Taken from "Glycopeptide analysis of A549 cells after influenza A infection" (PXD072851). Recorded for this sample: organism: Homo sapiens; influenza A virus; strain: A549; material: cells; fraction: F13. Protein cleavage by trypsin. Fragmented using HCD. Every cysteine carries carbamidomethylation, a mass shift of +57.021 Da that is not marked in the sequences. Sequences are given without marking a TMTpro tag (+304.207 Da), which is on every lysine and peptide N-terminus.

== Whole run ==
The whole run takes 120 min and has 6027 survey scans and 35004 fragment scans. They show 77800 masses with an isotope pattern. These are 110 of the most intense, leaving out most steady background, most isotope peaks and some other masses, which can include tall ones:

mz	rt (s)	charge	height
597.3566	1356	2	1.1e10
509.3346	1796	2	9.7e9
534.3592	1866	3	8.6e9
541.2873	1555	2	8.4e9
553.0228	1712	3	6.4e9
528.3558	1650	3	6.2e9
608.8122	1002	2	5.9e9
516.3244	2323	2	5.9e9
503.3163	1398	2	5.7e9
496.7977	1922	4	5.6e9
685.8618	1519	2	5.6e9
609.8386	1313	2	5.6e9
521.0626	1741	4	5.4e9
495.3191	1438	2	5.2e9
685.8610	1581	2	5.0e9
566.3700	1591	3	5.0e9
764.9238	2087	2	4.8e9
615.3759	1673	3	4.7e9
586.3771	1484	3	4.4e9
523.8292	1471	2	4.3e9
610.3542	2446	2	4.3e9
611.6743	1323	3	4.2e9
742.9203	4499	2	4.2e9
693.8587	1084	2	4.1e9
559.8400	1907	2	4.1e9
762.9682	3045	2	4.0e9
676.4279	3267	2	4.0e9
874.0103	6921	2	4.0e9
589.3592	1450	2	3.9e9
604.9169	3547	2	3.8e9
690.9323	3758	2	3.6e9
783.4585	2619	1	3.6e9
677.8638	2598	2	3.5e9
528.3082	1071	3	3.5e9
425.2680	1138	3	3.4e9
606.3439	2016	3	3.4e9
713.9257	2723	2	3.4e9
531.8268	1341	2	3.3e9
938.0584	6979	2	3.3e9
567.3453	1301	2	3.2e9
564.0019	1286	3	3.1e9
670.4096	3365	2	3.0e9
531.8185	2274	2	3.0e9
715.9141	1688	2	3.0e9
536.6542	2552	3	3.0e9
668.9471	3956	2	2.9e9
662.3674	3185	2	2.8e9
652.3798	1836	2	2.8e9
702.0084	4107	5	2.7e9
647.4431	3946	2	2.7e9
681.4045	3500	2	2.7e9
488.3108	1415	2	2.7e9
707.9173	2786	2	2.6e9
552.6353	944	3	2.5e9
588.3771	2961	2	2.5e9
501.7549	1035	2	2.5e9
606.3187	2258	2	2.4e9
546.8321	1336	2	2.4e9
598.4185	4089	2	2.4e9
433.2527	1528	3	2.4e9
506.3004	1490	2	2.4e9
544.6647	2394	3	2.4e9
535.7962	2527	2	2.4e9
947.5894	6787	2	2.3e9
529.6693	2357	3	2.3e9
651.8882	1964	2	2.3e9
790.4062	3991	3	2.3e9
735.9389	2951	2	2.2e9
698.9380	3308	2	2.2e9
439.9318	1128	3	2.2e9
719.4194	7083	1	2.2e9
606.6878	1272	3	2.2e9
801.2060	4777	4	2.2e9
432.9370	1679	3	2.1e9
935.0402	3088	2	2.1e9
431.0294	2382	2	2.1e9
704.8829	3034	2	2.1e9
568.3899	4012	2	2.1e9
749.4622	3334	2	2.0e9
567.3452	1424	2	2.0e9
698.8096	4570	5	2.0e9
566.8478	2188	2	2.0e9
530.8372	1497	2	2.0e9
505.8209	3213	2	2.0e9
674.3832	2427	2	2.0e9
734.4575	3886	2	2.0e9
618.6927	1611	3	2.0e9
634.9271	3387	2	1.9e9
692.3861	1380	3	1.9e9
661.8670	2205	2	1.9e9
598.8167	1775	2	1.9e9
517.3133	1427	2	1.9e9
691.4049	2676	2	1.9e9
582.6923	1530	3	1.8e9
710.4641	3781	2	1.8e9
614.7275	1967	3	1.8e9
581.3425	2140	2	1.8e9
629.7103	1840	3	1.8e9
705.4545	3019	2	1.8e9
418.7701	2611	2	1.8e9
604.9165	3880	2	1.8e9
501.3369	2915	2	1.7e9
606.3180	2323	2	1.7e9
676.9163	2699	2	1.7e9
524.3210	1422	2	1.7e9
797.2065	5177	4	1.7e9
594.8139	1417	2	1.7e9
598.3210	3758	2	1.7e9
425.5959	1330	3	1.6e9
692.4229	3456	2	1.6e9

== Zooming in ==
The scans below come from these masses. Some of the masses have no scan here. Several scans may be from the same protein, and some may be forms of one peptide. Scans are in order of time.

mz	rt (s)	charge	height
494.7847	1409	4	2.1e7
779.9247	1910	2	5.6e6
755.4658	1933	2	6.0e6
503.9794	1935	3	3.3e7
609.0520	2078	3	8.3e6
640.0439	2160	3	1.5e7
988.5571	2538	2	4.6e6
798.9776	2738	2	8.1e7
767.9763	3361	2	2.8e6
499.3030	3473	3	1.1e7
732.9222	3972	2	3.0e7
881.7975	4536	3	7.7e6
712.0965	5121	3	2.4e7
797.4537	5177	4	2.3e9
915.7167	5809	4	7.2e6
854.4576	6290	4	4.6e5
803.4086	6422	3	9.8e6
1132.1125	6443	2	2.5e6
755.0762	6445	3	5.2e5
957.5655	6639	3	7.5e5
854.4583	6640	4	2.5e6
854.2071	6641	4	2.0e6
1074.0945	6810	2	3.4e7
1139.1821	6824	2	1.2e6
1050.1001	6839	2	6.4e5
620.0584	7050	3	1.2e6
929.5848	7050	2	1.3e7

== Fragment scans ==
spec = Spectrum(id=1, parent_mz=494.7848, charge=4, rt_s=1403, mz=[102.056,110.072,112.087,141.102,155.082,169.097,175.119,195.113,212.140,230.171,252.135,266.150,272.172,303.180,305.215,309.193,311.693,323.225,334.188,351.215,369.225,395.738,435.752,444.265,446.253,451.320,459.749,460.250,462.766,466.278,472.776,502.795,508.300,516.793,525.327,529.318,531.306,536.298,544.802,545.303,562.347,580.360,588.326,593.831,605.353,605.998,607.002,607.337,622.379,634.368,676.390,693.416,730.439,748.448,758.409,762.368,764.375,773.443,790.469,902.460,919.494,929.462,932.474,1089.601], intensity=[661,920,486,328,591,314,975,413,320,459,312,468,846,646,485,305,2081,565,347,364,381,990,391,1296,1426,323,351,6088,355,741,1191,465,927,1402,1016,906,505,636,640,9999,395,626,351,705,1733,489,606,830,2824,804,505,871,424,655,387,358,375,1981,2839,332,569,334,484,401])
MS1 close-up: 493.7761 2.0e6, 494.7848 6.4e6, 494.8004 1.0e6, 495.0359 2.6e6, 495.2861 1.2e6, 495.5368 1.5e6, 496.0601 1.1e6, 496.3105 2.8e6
ID: RGGGGTELGPPAPPRPR
Match confidence: 99%
Fragment annotation: 175.119 -> y1, 272.172 -> y2, 525.327 -> y4, 622.379 -> y5, 311.693 -> y5 2+, 693.416 -> y6, 790.469 -> y7, 395.738 -> y7 2+, 444.265 -> y8 2+, 472.776 -> y9 2+, 529.318 -> y10 2+, 758.409 -> y16 2+, 919.494 -> b7, 460.250 -> b7 2+, 516.793 -> b8 2+, 1089.601 -> b9, 545.303 -> b9 2+, 593.831 -> b10 2+, 508.300 -> y4-NH3, 605.353 -> y5-NH3, 303.180 -> y5-NH3 2+, 676.390 -> y6-NH3, 773.443 -> y7-NH3, 435.752 -> y8-NH3 2+, 902.460 -> b7-NH3, 536.298 -> b9-H2O 2+, 141.102 -> int PA-CO, 155.082 -> int GP, 169.097 -> int PA, 195.113 -> int PP, 252.135 -> int GPP, 266.150 -> int PPA, 351.215 -> int PPR, 102.056 -> imm. E, 112.087 -> imm. R-NH3, 305.215 -> intact tag

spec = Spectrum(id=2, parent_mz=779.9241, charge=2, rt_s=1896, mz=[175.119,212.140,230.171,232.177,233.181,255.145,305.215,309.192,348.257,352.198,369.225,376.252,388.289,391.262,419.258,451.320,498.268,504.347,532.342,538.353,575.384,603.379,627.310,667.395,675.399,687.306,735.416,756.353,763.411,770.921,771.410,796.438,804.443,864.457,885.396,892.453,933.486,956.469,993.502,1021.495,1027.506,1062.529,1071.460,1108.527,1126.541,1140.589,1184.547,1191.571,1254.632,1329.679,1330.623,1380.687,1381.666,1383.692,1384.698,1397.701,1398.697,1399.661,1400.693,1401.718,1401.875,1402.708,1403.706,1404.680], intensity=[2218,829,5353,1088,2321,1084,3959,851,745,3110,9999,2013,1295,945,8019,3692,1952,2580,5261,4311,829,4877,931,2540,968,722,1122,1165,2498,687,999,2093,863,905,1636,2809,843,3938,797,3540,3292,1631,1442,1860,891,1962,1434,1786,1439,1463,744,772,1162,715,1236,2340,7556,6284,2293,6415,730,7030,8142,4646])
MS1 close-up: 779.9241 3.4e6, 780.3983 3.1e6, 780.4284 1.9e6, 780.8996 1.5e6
ID: NLACEESK
Match confidence: 99%
Fragment annotation: 451.320 -> y1, 538.353 -> y2, 667.395 -> y3, 796.438 -> y4, 956.469 -> y5, 1027.506 -> y6, 1140.589 -> y7, 419.258 -> b1, 532.342 -> b2, 603.379 -> b3, 763.411 -> b4, 892.453 -> b5, 1021.495 -> b6, 1108.527 -> b7, 391.262 -> a1, 504.347 -> a2, 575.384 -> a3, 735.416 -> a4, 864.457 -> a5, 993.502 -> a6, 770.921 -> parent-H2O 2+, 771.410 -> parent-NH3 2+, 305.215 -> intact tag
Probably mixed in: ALGEEEEEPPR, 2+, precursor 780.40. Ions: 175.119 -> y1, 369.225 -> y3, 498.268 -> y4, 627.310 -> y5, 675.399 -> b4, 756.353 -> y6, 804.443 -> b5, 885.396 -> y7, 933.486 -> b6, 1062.529 -> b7, 1071.460 -> y9, 1184.547 -> y10, 1191.571 -> b8

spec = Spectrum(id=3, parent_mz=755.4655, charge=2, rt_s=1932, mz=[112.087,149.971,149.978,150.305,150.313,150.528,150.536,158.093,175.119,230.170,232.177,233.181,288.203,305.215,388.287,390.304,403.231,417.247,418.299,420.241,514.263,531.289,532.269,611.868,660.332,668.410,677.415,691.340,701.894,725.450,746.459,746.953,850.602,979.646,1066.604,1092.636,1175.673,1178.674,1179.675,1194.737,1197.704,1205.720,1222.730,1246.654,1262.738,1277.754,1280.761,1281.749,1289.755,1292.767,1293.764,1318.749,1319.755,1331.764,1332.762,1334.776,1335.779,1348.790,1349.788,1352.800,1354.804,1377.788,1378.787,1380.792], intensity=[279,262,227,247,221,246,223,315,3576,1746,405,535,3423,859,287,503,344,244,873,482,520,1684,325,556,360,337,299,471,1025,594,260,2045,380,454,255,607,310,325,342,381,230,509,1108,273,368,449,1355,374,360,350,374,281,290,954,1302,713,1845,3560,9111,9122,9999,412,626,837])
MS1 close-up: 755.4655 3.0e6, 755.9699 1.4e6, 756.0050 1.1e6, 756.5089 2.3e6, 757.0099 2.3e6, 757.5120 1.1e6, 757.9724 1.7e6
ID: IKENELR
Match confidence: 99%
Fragment annotation: 175.119 -> y1, 288.203 -> y2, 417.247 -> y3, 531.289 -> y4, 660.332 -> y5, 1092.636 -> y6, 418.299 -> b1, 850.602 -> b2, 979.646 -> b3, 1222.730 -> b5, 611.868 -> b5 2+, 668.410 -> b6 2+, 158.093 -> y1-NH3, 514.263 -> y4-NH3, 390.304 -> a1, 1194.737 -> a5, 746.459 -> parent-H2O 2+, 746.953 -> parent-NH3 2+, 112.087 -> imm. R-NH3, 305.215 -> intact tag

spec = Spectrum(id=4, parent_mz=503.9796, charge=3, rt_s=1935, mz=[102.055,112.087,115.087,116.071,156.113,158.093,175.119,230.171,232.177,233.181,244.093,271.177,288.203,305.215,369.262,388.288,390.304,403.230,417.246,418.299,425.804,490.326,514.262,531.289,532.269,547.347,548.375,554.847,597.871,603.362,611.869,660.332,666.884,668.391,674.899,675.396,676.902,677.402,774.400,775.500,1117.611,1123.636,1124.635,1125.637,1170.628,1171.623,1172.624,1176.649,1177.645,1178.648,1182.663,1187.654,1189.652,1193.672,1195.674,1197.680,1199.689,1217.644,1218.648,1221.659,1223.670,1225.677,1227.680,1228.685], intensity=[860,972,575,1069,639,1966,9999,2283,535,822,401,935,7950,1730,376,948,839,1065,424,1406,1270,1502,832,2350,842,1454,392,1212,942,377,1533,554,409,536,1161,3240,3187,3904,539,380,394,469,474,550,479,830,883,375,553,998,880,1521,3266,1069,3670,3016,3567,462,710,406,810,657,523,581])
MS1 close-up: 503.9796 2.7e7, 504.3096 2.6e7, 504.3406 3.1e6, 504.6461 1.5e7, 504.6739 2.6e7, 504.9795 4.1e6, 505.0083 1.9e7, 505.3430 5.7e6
Same neutral mass as scan 3, in a different charge state and at about the same time. The peaks in common include that scan's b1, b5 2+, y1, y2, y3, y4 and y5.
ID: IKENELR
Match confidence: 99%
Fragment annotation: 175.119 -> y1, 288.203 -> y2, 417.246 -> y3, 531.289 -> y4, 660.332 -> y5, 418.299 -> b1, 425.804 -> b2 2+, 490.326 -> b3 2+, 547.347 -> b4 2+, 611.869 -> b5 2+, 158.093 -> y1-NH3, 271.177 -> y2-NH3, 514.262 -> y4-NH3, 390.304 -> a1, 102.055 -> imm. E, 112.087 -> imm. R-NH3, 305.215 -> intact tag

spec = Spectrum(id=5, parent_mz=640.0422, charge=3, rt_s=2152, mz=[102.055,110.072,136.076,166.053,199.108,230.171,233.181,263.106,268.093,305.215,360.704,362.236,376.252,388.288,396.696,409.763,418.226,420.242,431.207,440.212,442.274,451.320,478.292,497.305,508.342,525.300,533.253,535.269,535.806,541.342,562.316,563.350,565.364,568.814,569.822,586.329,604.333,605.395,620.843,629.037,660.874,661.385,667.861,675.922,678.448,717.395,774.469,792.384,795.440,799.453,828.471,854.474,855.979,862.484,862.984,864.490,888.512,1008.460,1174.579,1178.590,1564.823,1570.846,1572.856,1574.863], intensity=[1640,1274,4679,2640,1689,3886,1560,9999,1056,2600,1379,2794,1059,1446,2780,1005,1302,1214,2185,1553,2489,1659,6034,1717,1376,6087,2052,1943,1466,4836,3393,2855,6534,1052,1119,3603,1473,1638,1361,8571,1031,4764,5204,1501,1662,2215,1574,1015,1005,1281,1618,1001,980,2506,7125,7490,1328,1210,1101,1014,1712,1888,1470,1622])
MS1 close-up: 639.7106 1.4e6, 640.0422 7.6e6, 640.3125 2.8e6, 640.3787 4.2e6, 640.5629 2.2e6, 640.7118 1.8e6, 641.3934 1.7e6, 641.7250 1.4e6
ID: no reliable match

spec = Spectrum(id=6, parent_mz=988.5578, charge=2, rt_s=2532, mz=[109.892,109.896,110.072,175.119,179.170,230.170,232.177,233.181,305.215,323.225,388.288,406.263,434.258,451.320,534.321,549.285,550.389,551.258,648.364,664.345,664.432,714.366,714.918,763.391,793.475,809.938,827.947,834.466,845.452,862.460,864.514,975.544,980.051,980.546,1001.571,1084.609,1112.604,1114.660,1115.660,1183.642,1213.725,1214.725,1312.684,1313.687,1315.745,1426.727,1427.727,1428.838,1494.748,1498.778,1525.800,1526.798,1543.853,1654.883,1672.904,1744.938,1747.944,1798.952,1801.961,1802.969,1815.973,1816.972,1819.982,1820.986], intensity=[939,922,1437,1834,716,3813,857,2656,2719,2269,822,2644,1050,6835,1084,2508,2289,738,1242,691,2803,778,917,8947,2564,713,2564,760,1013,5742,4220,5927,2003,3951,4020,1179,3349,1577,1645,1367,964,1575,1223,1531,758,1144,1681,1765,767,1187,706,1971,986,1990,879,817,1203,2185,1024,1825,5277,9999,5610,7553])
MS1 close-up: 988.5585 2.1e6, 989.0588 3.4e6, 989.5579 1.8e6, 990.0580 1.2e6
ID: TQNDVLHAENVK
Match confidence: 99%
Fragment annotation: 451.320 -> y1, 550.389 -> y2, 664.432 -> y3, 793.475 -> y4, 864.514 -> y5, 1001.571 -> y6, 1114.660 -> y7, 1213.725 -> y8, 406.263 -> b1, 534.321 -> b2, 648.364 -> b3, 763.391 -> b4, 862.460 -> b5, 975.544 -> b6, 1112.604 -> b7, 1183.642 -> b8, 1312.684 -> b9, 1426.727 -> b10, 1525.800 -> b11, 834.466 -> a5, 1084.609 -> a7, 980.051 -> parent-NH3 2+, 110.072 -> imm. H, 305.215 -> intact tag, 980.546 -> parent-NH3 2+ iso1, 1115.660 -> y7 iso1, 1313.687 -> b9 iso1, 1427.727 -> b10 iso1

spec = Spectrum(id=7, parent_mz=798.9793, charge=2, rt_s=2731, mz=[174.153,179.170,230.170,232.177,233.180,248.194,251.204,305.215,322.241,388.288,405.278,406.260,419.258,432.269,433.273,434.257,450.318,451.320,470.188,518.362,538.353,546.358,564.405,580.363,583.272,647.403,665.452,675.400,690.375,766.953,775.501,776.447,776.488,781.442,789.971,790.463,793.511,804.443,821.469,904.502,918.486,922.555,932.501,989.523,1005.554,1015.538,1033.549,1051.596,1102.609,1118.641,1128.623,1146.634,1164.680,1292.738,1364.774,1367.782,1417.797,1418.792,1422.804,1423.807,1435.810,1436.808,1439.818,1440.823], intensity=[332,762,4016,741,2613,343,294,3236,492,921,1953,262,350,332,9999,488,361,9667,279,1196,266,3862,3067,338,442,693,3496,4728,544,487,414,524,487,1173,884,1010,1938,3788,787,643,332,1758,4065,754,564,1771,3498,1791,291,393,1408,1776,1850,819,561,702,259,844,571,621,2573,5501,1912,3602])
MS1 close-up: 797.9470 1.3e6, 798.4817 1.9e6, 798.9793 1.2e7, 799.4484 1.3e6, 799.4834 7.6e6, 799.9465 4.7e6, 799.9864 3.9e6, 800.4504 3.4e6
ID: QIEEQTIK
Match confidence: 99%
Fragment annotation: 451.320 -> y1, 564.405 -> y2, 665.452 -> y3, 793.511 -> y4, 922.555 -> y5, 1051.596 -> y6, 1164.680 -> y7, 433.273 -> b1, 546.358 -> b2, 675.400 -> b3, 804.443 -> b4, 932.501 -> b5, 1033.549 -> b6, 1146.634 -> b7, 775.501 -> y4-H2O, 776.488 -> y4-NH3, 1015.538 -> b6-H2O, 1128.623 -> b7-H2O, 405.278 -> a1, 518.362 -> a2, 647.403 -> a3, 776.447 -> a4, 904.502 -> a5, 1005.554 -> a6, 1118.641 -> a7, 789.971 -> parent-H2O 2+, 790.463 -> parent-NH3 2+, 305.215 -> intact tag

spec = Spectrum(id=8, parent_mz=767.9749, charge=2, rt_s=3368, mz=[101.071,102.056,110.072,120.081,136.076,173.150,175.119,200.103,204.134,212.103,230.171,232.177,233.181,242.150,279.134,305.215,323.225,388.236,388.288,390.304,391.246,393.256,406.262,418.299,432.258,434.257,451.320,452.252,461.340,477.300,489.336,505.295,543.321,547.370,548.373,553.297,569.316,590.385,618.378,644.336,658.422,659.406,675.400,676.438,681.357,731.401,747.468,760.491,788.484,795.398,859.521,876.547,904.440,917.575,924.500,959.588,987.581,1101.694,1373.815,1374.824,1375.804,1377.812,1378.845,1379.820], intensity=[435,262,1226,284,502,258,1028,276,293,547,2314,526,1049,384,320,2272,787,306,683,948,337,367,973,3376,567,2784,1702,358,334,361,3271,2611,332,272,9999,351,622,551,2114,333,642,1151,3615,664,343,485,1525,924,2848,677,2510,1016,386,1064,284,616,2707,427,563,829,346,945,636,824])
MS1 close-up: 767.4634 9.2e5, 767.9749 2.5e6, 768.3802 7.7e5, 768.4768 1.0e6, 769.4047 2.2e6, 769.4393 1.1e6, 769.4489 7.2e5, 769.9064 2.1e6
ID: EALGIAQPK
Match confidence: 99%
Fragment annotation: 451.320 -> y1, 548.373 -> y2, 676.438 -> y3, 747.468 -> y4, 917.575 -> y6, 1101.694 -> y8, 434.257 -> b1, 505.295 -> b2, 618.378 -> b3, 675.400 -> b4, 788.484 -> b5, 859.521 -> b6, 987.581 -> b7, 658.422 -> y3-H2O, 659.406 -> y3-NH3, 406.262 -> a1, 477.300 -> a2, 590.385 -> a3, 760.491 -> a5, 959.588 -> a7, 200.103 -> int AQ, 242.150 -> int ALG, 101.071 -> imm. Q, 102.056 -> imm. E, 305.215 -> intact tag

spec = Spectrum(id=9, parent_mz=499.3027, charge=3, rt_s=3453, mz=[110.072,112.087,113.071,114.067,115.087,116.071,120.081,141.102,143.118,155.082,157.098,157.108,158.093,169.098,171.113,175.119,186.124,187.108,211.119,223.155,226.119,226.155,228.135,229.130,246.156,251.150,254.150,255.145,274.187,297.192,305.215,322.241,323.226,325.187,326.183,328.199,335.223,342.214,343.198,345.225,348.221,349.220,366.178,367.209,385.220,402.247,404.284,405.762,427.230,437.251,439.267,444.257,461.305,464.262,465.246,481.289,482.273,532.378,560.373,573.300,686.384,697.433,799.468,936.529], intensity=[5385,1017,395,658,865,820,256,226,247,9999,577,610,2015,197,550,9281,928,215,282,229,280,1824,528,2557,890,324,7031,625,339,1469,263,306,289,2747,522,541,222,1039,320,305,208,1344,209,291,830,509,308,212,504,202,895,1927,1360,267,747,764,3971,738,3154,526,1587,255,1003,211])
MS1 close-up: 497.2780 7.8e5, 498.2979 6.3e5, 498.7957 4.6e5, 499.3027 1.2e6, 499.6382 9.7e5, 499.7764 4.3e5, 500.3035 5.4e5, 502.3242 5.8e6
ID: VGVHLLEPATR
Match confidence: 95%
Fragment annotation: 175.119 -> y1, 444.257 -> y4, 573.300 -> y5, 686.384 -> y6, 799.468 -> y7, 936.529 -> y8, 404.284 -> b1, 461.305 -> b2, 560.373 -> b3, 697.433 -> b4, 349.220 -> b4 2+, 405.762 -> b5 2+, 157.108 -> y1-H2O, 158.093 -> y1-NH3, 427.230 -> y4-NH3, 532.378 -> a3, 110.072 -> imm. H, 112.087 -> imm. R-NH3, 305.215 -> intact tag

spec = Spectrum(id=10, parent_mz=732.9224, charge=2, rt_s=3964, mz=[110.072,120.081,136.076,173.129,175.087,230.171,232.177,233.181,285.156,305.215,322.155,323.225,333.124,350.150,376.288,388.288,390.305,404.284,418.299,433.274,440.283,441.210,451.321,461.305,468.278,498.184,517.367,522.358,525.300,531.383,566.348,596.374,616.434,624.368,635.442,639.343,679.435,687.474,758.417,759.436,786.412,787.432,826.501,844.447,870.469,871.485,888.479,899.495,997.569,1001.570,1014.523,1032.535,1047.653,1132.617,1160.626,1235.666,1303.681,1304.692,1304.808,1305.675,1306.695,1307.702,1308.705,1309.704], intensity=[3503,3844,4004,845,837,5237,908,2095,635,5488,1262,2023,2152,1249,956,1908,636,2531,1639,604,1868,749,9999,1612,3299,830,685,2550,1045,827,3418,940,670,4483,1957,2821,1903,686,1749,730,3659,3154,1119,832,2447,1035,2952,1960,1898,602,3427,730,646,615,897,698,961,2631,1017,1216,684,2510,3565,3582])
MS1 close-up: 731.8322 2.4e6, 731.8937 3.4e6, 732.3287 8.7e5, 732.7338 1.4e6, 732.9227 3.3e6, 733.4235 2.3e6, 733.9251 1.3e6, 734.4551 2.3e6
ID: YGNFIDK
Match confidence: 99%
Fragment annotation: 451.321 -> y1, 566.348 -> y2, 679.435 -> y3, 826.501 -> y4, 997.569 -> y6, 468.278 -> b1, 525.300 -> b2, 639.343 -> b3, 786.412 -> b4, 899.495 -> b5, 1014.523 -> b6, 440.283 -> a1, 758.417 -> a4, 120.081 -> imm. F, 136.076 -> imm. Y, 305.215 -> intact tag

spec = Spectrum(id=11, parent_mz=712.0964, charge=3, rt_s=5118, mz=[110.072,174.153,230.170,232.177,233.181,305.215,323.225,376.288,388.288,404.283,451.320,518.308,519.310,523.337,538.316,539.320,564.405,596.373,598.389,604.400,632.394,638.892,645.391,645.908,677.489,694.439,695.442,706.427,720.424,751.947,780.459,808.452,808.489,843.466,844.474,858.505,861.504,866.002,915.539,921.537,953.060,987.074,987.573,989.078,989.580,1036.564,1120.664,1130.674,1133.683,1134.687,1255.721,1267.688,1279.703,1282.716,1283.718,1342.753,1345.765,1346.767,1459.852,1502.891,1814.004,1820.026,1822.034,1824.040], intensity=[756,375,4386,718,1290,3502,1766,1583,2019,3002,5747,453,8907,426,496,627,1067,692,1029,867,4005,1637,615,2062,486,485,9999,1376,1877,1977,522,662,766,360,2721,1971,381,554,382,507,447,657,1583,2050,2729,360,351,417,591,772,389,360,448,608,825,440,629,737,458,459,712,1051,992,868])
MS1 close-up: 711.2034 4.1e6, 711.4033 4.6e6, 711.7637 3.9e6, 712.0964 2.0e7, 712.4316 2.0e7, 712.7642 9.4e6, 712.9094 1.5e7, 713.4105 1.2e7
ID: VDLPDKYPFK
Match confidence: 99%
Fragment annotation: 451.320 -> y1, 598.389 -> y2, 695.442 -> y3, 858.505 -> y4, 645.908 -> y5 2+, 1502.891 -> y7, 751.947 -> y7 2+, 808.489 -> y8 2+, 866.002 -> y9 2+, 404.283 -> b1, 519.310 -> b2, 632.394 -> b3, 844.474 -> b5, 638.892 -> b6 2+, 720.424 -> b7 2+, 376.288 -> a1, 604.400 -> a3, 706.427 -> parent-NH3 3+, 596.373 -> int KY, 645.391 -> int PDK, 808.452 -> int PDKY, 305.215 -> intact tag

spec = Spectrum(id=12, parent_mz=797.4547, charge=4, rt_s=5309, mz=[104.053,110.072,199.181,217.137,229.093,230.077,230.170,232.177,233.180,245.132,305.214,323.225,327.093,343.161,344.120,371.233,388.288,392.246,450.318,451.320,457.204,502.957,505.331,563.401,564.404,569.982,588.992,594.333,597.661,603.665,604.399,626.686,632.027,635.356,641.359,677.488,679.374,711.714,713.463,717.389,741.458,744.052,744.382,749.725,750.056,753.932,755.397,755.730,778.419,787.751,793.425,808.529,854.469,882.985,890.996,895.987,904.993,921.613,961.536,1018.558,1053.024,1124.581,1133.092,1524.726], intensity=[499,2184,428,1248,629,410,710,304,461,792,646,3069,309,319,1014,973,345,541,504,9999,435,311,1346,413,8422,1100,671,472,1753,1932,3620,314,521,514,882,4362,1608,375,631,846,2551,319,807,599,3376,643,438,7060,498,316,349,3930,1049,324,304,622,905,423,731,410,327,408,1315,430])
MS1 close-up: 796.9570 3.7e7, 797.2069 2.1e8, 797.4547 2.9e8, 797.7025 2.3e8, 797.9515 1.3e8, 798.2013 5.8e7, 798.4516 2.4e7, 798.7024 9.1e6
ID: not identified

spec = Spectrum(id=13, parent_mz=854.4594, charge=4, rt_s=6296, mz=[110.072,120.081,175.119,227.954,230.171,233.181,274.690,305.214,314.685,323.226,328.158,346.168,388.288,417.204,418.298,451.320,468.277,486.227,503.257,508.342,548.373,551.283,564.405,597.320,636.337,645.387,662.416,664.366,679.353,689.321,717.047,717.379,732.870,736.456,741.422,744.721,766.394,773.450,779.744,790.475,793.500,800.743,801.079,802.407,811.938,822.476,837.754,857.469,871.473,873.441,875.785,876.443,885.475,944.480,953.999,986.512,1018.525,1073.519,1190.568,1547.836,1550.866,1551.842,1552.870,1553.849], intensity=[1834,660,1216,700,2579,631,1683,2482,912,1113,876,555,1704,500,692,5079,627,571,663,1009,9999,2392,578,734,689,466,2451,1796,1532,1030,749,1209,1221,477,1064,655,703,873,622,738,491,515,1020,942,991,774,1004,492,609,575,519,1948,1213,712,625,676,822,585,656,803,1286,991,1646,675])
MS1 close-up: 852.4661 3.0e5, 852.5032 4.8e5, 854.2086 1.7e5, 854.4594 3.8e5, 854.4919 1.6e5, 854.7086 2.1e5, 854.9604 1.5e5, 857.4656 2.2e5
ID: MDLPDAQDKFHELM[Oxidation]SQLQNPK at M+1
Match confidence: 99%
Fragment annotation: 451.320 -> y1, 548.373 -> y2, 274.690 -> y2 2+, 662.416 -> y3, 790.475 -> y4, 551.283 -> b2, 664.366 -> b3, 876.443 -> b5, 1190.568 -> b8, 811.938 -> b9 2+, 885.475 -> b10 2+, 953.999 -> b11 2+, 636.337 -> b11 3+, 1018.525 -> b12 2+, 679.353 -> b12 3+, 717.047 -> b13 3+, 837.754 -> b16 3+, 645.387 -> y3-NH3, 773.450 -> y4-NH3, 110.072 -> imm. H, 120.081 -> imm. F, 305.214 -> intact tag, 717.379 -> b13 3+ iso1

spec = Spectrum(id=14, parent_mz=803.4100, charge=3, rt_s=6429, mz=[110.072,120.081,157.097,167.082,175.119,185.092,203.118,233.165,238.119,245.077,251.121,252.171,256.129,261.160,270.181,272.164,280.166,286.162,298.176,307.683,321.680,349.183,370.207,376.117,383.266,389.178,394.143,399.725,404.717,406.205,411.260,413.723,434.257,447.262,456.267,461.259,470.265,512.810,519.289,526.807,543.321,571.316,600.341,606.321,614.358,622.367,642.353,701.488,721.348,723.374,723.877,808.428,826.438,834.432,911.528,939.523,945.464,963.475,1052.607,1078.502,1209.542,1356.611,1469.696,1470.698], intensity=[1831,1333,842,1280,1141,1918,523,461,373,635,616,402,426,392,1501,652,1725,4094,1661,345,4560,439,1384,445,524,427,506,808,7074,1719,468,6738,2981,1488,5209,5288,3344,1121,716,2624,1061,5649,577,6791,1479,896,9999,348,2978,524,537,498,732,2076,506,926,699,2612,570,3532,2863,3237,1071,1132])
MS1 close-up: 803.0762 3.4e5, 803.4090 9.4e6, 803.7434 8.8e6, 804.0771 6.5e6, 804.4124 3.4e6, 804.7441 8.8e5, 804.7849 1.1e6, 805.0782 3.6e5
ID: EHAPSIIFMDEIDSIGSSR
Match confidence: 99%
Fragment annotation: 175.119 -> y1, 349.183 -> y3, 406.205 -> y4, 519.289 -> y5, 606.321 -> y6, 721.348 -> y7, 834.432 -> y8, 963.475 -> y9, 1078.502 -> y10, 1209.542 -> y11, 1356.611 -> y12, 1469.696 -> y13, 434.257 -> b1, 571.316 -> b2, 286.162 -> b2 2+, 642.353 -> b3, 321.680 -> b3 2+, 370.207 -> b4 2+, 826.438 -> b5, 413.723 -> b5 2+, 939.523 -> b6, 470.265 -> b6 2+, 1052.607 -> b7, 526.807 -> b7 2+, 600.341 -> b8 2+, 723.374 -> b10 2+, 945.464 -> b14 2+, 389.178 -> y4-NH3, 808.428 -> b5-H2O, 404.717 -> b5-H2O 2+, 461.259 -> b6-H2O 2+, 543.321 -> a2, 614.358 -> a3, 911.528 -> a6, 157.097 -> int PS-CO, 167.082 -> int PS-H2O, 185.092 -> int PS, 233.165 -> int IF-CO, 238.119 -> int APS-H2O, 245.077 -> int DE, 256.129 -> int APS, 261.160 -> int IF, 280.166 -> int PSI-H2O, 298.176 -> int PSI, 376.117 -> int MDE, 394.143 -> int FMD, 411.260 -> int PSII, 110.072 -> imm. H, 120.081 -> imm. F, 723.877 -> b10 2+ iso1, 1470.698 -> y13 iso1

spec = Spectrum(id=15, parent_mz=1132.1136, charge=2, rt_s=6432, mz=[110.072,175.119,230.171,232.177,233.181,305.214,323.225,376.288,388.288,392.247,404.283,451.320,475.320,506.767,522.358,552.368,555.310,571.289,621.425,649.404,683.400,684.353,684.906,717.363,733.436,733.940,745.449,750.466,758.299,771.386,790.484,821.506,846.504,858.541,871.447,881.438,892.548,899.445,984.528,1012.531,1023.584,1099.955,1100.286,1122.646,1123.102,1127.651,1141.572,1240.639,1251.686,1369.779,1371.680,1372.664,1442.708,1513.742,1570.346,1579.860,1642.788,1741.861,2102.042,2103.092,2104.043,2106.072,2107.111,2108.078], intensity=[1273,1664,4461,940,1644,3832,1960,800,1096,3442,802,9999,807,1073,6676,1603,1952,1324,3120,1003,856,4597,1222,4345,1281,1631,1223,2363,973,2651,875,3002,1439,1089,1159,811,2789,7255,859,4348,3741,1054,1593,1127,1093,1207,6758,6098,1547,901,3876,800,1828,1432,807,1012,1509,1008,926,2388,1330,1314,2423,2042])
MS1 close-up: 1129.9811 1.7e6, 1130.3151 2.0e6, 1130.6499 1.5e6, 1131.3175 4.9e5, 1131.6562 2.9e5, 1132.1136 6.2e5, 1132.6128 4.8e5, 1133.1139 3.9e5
ID: SYESQIEVMAAEVAK
Match confidence: 99%
Fragment annotation: 451.320 -> y1, 522.358 -> y2, 621.425 -> y3, 750.466 -> y4, 821.506 -> y5, 892.548 -> y6, 1023.584 -> y7, 1122.646 -> y8, 1251.686 -> y9, 1579.860 -> y12, 392.247 -> b1, 555.310 -> b2, 684.353 -> b3, 771.386 -> b4, 899.445 -> b5, 1012.531 -> b6, 1141.572 -> b7, 1240.639 -> b8, 1371.680 -> b9, 1442.708 -> b10, 1513.742 -> b11, 1642.788 -> b12, 1741.861 -> b13, 733.436 -> y4-NH3, 881.438 -> b5-H2O, 871.447 -> a5, 984.528 -> a6, 1123.102 -> parent-H2O 2+, 305.214 -> intact tag

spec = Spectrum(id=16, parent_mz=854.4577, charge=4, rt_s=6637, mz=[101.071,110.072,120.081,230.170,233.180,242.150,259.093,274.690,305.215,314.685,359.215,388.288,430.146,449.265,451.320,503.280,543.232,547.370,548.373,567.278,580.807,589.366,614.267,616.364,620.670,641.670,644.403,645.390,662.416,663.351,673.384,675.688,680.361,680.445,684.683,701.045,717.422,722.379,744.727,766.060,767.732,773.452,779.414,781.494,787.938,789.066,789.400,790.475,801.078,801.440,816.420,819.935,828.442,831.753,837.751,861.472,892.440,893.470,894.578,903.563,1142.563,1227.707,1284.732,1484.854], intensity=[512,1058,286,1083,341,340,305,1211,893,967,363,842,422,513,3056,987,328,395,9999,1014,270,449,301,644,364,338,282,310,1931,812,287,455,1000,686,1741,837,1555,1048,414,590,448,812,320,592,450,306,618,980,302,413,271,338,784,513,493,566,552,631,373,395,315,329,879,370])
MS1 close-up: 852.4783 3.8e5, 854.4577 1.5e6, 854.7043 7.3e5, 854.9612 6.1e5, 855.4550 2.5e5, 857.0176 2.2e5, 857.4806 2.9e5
ID: M[Oxidation]DLPDAQDKFHELMSQLQNPK at M+1
Match confidence: 98%
Fragment annotation: 451.320 -> y1, 548.373 -> y2, 274.690 -> y2 2+, 662.416 -> y3, 790.475 -> y4, 903.563 -> y5, 567.278 -> b2, 680.361 -> b3, 892.440 -> b5, 819.935 -> b9 2+, 893.470 -> b10 2+, 641.670 -> b11 3+, 684.683 -> b12 3+, 722.379 -> b13 3+, 766.060 -> b14 3+, 837.751 -> b16 3+, 644.403 -> y3-H2O, 645.390 -> y3-NH3, 773.452 -> y4-NH3, 673.384 -> y9-NH3 2+, 503.280 -> b2-CH4SO, 616.364 -> b3-CH4SO, 828.442 -> b5-CH4SO, 1142.563 -> b8-CH4SO, 242.150 -> int QL, 101.071 -> imm. Q, 110.072 -> imm. H, 120.081 -> imm. F, 305.215 -> intact tag

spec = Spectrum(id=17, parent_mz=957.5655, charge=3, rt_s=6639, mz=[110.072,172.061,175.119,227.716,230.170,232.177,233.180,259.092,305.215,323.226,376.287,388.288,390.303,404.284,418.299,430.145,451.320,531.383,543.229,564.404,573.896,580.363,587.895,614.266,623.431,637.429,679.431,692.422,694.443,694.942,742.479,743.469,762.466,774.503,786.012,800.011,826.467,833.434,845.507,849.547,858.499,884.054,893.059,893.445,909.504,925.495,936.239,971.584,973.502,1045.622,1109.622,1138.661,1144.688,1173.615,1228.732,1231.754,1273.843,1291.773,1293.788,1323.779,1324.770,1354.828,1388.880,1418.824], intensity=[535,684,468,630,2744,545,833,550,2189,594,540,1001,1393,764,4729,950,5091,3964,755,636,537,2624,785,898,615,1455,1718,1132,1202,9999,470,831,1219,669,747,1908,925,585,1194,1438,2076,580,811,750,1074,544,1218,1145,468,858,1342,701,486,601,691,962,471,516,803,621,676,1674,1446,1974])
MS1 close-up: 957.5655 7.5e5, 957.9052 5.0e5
ID: ILPNKVDPLVSLM[Oxidation]M[Oxidation]VEK
Match confidence: 90%
Fragment annotation: 451.320 -> y1, 580.363 -> y2, 679.431 -> y3, 826.467 -> y4, 973.502 -> y5, 1173.615 -> y7, 418.299 -> b1, 531.383 -> b2, 742.479 -> b4, 587.895 -> b5 2+, 1273.843 -> b6, 637.429 -> b6 2+, 1388.880 -> b7, 694.942 -> b7 2+, 743.469 -> b8 2+, 800.011 -> b9 2+, 849.547 -> b10 2+, 893.059 -> b11 2+, 762.466 -> y4-CH4SO, 909.504 -> y5-CH4SO, 1109.622 -> y7-CH4SO, 1418.824 -> y10-CH4SO, 884.054 -> b11-H2O 2+, 390.303 -> a1, 936.239 -> parent-CH4SO 3+, 858.499 -> int PNKVD, 305.215 -> intact tag

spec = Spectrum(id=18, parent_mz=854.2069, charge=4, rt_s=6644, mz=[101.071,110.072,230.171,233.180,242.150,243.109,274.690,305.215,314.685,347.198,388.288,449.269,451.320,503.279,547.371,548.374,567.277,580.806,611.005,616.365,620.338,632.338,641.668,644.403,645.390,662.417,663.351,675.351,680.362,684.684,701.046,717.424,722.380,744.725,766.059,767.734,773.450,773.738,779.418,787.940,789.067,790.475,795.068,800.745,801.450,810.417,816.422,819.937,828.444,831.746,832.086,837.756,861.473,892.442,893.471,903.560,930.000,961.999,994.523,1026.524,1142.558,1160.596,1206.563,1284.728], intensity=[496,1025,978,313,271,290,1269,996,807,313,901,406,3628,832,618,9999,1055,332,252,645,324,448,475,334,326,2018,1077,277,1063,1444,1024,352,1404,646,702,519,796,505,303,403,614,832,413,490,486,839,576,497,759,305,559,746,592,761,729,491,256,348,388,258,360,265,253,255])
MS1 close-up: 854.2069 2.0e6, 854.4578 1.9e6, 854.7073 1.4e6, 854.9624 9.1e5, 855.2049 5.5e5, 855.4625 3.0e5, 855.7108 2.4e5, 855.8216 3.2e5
ID: M[Oxidation]DLPDAQDKFHELMSQLQNPK
Match confidence: 99%
Fragment annotation: 451.320 -> y1, 548.374 -> y2, 274.690 -> y2 2+, 662.417 -> y3, 790.475 -> y4, 903.560 -> y5, 567.277 -> b2, 680.362 -> b3, 892.442 -> b5, 1206.563 -> b8, 819.937 -> b9 2+, 893.471 -> b10 2+, 961.999 -> b11 2+, 641.668 -> b11 3+, 1026.524 -> b12 2+, 684.684 -> b12 3+, 722.380 -> b13 3+, 766.059 -> b14 3+, 795.068 -> b15 3+, 837.756 -> b16 3+, 644.403 -> y3-H2O, 645.390 -> y3-NH3, 773.450 -> y4-NH3, 503.279 -> b2-CH4SO, 616.365 -> b3-CH4SO, 828.444 -> b5-CH4SO, 1142.558 -> b8-CH4SO, 242.150 -> int QL, 243.109 -> int QN, 101.071 -> imm. Q, 110.072 -> imm. H, 305.215 -> intact tag

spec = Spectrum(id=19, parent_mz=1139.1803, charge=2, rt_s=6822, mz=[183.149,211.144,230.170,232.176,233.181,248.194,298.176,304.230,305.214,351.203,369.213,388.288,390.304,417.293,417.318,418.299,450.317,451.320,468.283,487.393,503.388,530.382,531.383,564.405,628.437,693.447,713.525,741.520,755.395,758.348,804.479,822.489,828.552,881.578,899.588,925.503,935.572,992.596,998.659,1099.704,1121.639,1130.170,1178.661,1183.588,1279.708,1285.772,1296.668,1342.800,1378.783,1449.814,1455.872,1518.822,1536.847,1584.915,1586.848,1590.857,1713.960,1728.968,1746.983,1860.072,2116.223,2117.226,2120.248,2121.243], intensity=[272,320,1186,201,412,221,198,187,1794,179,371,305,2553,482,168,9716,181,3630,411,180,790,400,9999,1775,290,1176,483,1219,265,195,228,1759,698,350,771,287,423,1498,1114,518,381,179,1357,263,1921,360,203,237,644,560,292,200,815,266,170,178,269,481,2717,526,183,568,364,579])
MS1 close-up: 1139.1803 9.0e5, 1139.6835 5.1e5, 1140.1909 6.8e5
ID: IIPISAVTGEGIEELK
Match confidence: 99%
Fragment annotation: 451.320 -> y1, 564.405 -> y2, 693.447 -> y3, 822.489 -> y4, 935.572 -> y5, 992.596 -> y6, 1121.639 -> y7, 1178.661 -> y8, 1279.708 -> y9, 1378.783 -> y10, 1449.814 -> y11, 1536.847 -> y12, 1746.983 -> y14, 1860.072 -> y15, 418.299 -> b1, 531.383 -> b2, 628.437 -> b3, 741.520 -> b4, 828.552 -> b5, 899.588 -> b6, 998.659 -> b7, 1099.704 -> b8, 1285.772 -> b10, 1342.800 -> b11, 1455.872 -> b12, 1584.915 -> b13, 1713.960 -> b14, 804.479 -> y4-H2O, 1518.822 -> y12-H2O, 1728.968 -> y14-H2O, 881.578 -> b6-H2O, 390.304 -> a1, 503.388 -> a2, 713.525 -> a4, 1130.170 -> parent-H2O 2+, 183.149 -> int IP-CO, 211.144 -> int IP, 298.176 -> int PIS, 369.213 -> int PISA, 468.283 -> int PISAV, 305.214 -> intact tag

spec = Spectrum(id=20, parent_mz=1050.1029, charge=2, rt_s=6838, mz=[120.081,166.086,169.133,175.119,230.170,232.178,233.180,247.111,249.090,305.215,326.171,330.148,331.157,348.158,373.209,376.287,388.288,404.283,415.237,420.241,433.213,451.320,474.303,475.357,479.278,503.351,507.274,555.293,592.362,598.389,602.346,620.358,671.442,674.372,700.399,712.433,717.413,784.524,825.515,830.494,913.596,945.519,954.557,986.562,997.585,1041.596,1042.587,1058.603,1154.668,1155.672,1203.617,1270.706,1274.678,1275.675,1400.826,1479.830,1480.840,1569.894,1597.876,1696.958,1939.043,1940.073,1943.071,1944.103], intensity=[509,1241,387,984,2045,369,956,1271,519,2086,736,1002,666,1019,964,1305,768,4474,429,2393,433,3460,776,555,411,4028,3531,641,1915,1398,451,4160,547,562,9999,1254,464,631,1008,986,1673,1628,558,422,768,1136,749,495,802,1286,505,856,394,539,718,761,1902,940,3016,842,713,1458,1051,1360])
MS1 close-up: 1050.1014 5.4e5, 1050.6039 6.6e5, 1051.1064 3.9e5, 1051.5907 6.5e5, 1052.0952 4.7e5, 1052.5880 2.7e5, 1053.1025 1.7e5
ID: DSLPIDLSELNFK
Match confidence: 99%
Fragment annotation: 451.320 -> y1, 598.389 -> y2, 712.433 -> y3, 825.515 -> y4, 954.557 -> y5, 1041.596 -> y6, 1154.668 -> y7, 1479.830 -> y10, 420.241 -> b1, 507.274 -> b2, 620.358 -> b3, 717.413 -> b4, 830.494 -> b5, 945.519 -> b6, 1058.603 -> b7, 1274.678 -> b9, 602.346 -> b3-H2O, 479.278 -> a2, 592.362 -> a3, 326.171 -> int PID, 120.081 -> imm. F, 305.215 -> intact tag, 1275.675 -> b9 iso1

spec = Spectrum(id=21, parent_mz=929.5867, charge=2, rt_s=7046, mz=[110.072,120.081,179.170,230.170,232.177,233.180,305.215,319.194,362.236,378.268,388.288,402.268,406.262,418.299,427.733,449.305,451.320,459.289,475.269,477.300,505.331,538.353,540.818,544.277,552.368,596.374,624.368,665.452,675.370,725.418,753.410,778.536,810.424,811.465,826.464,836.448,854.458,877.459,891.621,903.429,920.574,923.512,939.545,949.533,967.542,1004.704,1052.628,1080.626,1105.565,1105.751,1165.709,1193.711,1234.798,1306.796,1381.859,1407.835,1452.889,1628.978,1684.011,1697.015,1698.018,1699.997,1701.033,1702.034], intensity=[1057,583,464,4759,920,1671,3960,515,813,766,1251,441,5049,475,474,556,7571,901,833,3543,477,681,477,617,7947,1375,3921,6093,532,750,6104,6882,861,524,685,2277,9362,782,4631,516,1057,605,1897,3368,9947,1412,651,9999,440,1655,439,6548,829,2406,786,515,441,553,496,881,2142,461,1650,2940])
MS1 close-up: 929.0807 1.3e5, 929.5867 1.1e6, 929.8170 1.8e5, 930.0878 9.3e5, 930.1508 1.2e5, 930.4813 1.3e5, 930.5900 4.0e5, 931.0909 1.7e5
ID: TAFETIILLTK
Match confidence: 99%
Fragment annotation: 451.320 -> y1, 552.368 -> y2, 665.452 -> y3, 778.536 -> y4, 891.621 -> y5, 1004.704 -> y6, 1105.751 -> y7, 1234.798 -> y8, 1381.859 -> y9, 1452.889 -> y10, 406.262 -> b1, 477.300 -> b2, 624.368 -> b3, 753.410 -> b4, 854.458 -> b5, 967.542 -> b6, 1080.626 -> b7, 1193.711 -> b8, 1306.796 -> b9, 1407.835 -> b10, 459.289 -> b2-H2O, 836.448 -> b5-H2O, 949.533 -> b6-H2O, 378.268 -> a1, 449.305 -> a2, 596.374 -> a3, 725.418 -> a4, 826.464 -> a5, 939.545 -> a6, 1052.628 -> a7, 1165.709 -> a8, 920.574 -> parent-H2O 2+, 120.081 -> imm. F, 305.215 -> intact tag

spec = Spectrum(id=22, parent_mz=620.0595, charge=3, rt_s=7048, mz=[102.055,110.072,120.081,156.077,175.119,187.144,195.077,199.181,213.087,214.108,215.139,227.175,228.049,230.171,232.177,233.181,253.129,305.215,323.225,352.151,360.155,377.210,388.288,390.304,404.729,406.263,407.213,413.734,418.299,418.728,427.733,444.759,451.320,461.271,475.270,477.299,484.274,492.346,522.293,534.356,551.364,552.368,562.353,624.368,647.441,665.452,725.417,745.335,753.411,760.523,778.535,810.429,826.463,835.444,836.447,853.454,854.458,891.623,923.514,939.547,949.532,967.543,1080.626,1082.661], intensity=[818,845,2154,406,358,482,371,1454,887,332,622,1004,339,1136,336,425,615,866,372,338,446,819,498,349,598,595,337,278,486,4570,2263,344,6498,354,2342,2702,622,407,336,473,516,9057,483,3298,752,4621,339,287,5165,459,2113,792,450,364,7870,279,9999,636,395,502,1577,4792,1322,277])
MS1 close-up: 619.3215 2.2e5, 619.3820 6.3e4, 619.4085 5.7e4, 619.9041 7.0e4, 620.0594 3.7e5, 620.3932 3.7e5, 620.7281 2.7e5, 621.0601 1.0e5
Same neutral mass as scan 21, in a different charge state and at about the same time. Shared peaks include scan 21's b5, b6, b7, y1, y2, y3, y4 and y5.
ID: TAFETIILLTK
Match confidence: 99%
Fragment annotation: 451.320 -> y1, 552.368 -> y2, 665.452 -> y3, 778.535 -> y4, 891.623 -> y5, 406.263 -> b1, 477.299 -> b2, 624.368 -> b3, 753.411 -> b4, 854.458 -> b5, 967.543 -> b6, 1080.626 -> b7, 534.356 -> y2-H2O, 647.441 -> y3-H2O, 760.523 -> y4-H2O, 836.447 -> b5-H2O, 949.532 -> b6-H2O, 725.417 -> a4, 826.463 -> a5, 939.547 -> a6, 187.144 -> int TI-CO, 199.181 -> int II-CO, 215.139 -> int TI, 227.175 -> int II, 102.055 -> imm. E, 120.081 -> imm. F, 305.215 -> intact tag

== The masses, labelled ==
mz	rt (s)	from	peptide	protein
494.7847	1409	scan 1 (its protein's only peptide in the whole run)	RGGGGTELGPPAPPRPR	MEPCE (rests on one peptide)
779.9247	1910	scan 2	NLACEESK	SMC2
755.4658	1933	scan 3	IKENELR	SMC2 (or a close relative)
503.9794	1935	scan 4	IKENELR	SMC2 (or a close relative)
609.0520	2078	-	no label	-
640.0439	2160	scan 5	no label	-
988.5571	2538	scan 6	TQNDVLHAENVK	RDX
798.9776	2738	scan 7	QIEEQTIK	RDX
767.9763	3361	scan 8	EALGIAQPK	PSMC5
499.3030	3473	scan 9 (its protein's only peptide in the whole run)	VGVHLLEPATR	PRR12 (rests on one peptide)
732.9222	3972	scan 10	YGNFIDK	GTPBP10
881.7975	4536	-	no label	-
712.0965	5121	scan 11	VDLPDKYPFK	UBE2H
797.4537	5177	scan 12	no label	-
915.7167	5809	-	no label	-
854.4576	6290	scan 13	MDLPDAQDKFHELM[Oxidation]SQLQNPK at M+1	GTPBP10
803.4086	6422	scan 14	EHAPSIIFMDEIDSIGSSR	PSMC5
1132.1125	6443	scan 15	SYESQIEVMAAEVAK	SMC2
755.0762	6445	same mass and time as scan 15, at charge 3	SYESQIEVMAAEVAK	SMC2
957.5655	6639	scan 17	ILPNKVDPLVSLM[Oxidation]M[Oxidation]VEK	PSMC5
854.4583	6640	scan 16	M[Oxidation]DLPDAQDKFHELMSQLQNPK at M+1	GTPBP10
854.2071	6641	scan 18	M[Oxidation]DLPDAQDKFHELMSQLQNPK	GTPBP10
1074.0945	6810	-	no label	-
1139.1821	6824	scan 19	IIPISAVTGEGIEELK	GTPBP10
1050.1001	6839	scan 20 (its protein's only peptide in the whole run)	DSLPIDLSELNFK	TOGARAM1 (rests on one peptide)
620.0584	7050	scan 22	TAFETIILLTK	GTPBP10
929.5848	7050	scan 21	TAFETIILLTK	GTPBP10

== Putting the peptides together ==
- Scans 2, 3, 4 and 15: 3 peptides of Structural maintenance of chromosomes protein 2 (SMC2, O95347). These scans cover residues 323-330, 690-696 and 849-863 of its 1197 residues. 1 of the peptides could also come from a close relative.
- Scans 6 and 7: 2 peptides of Radixin (RDX, P35241). These scans cover residues 353-360 and 545-556 of its 583 residues.
- Scans 8, 14 and 17: 3 peptides of 26S proteasome regulatory subunit 8 (PSMC5, P62195). These scans cover residues 126-142, 176-184 and 240-258 of its 406 residues.
- Scans 10, 13, 16, 18, 19, 21 and 22: 4 peptides of GTP-binding protein 10 (GTPBP10, A4D1E9). These scans cover residues 12-18, 249-259, 280-300 and 321-336 of its 387 residues.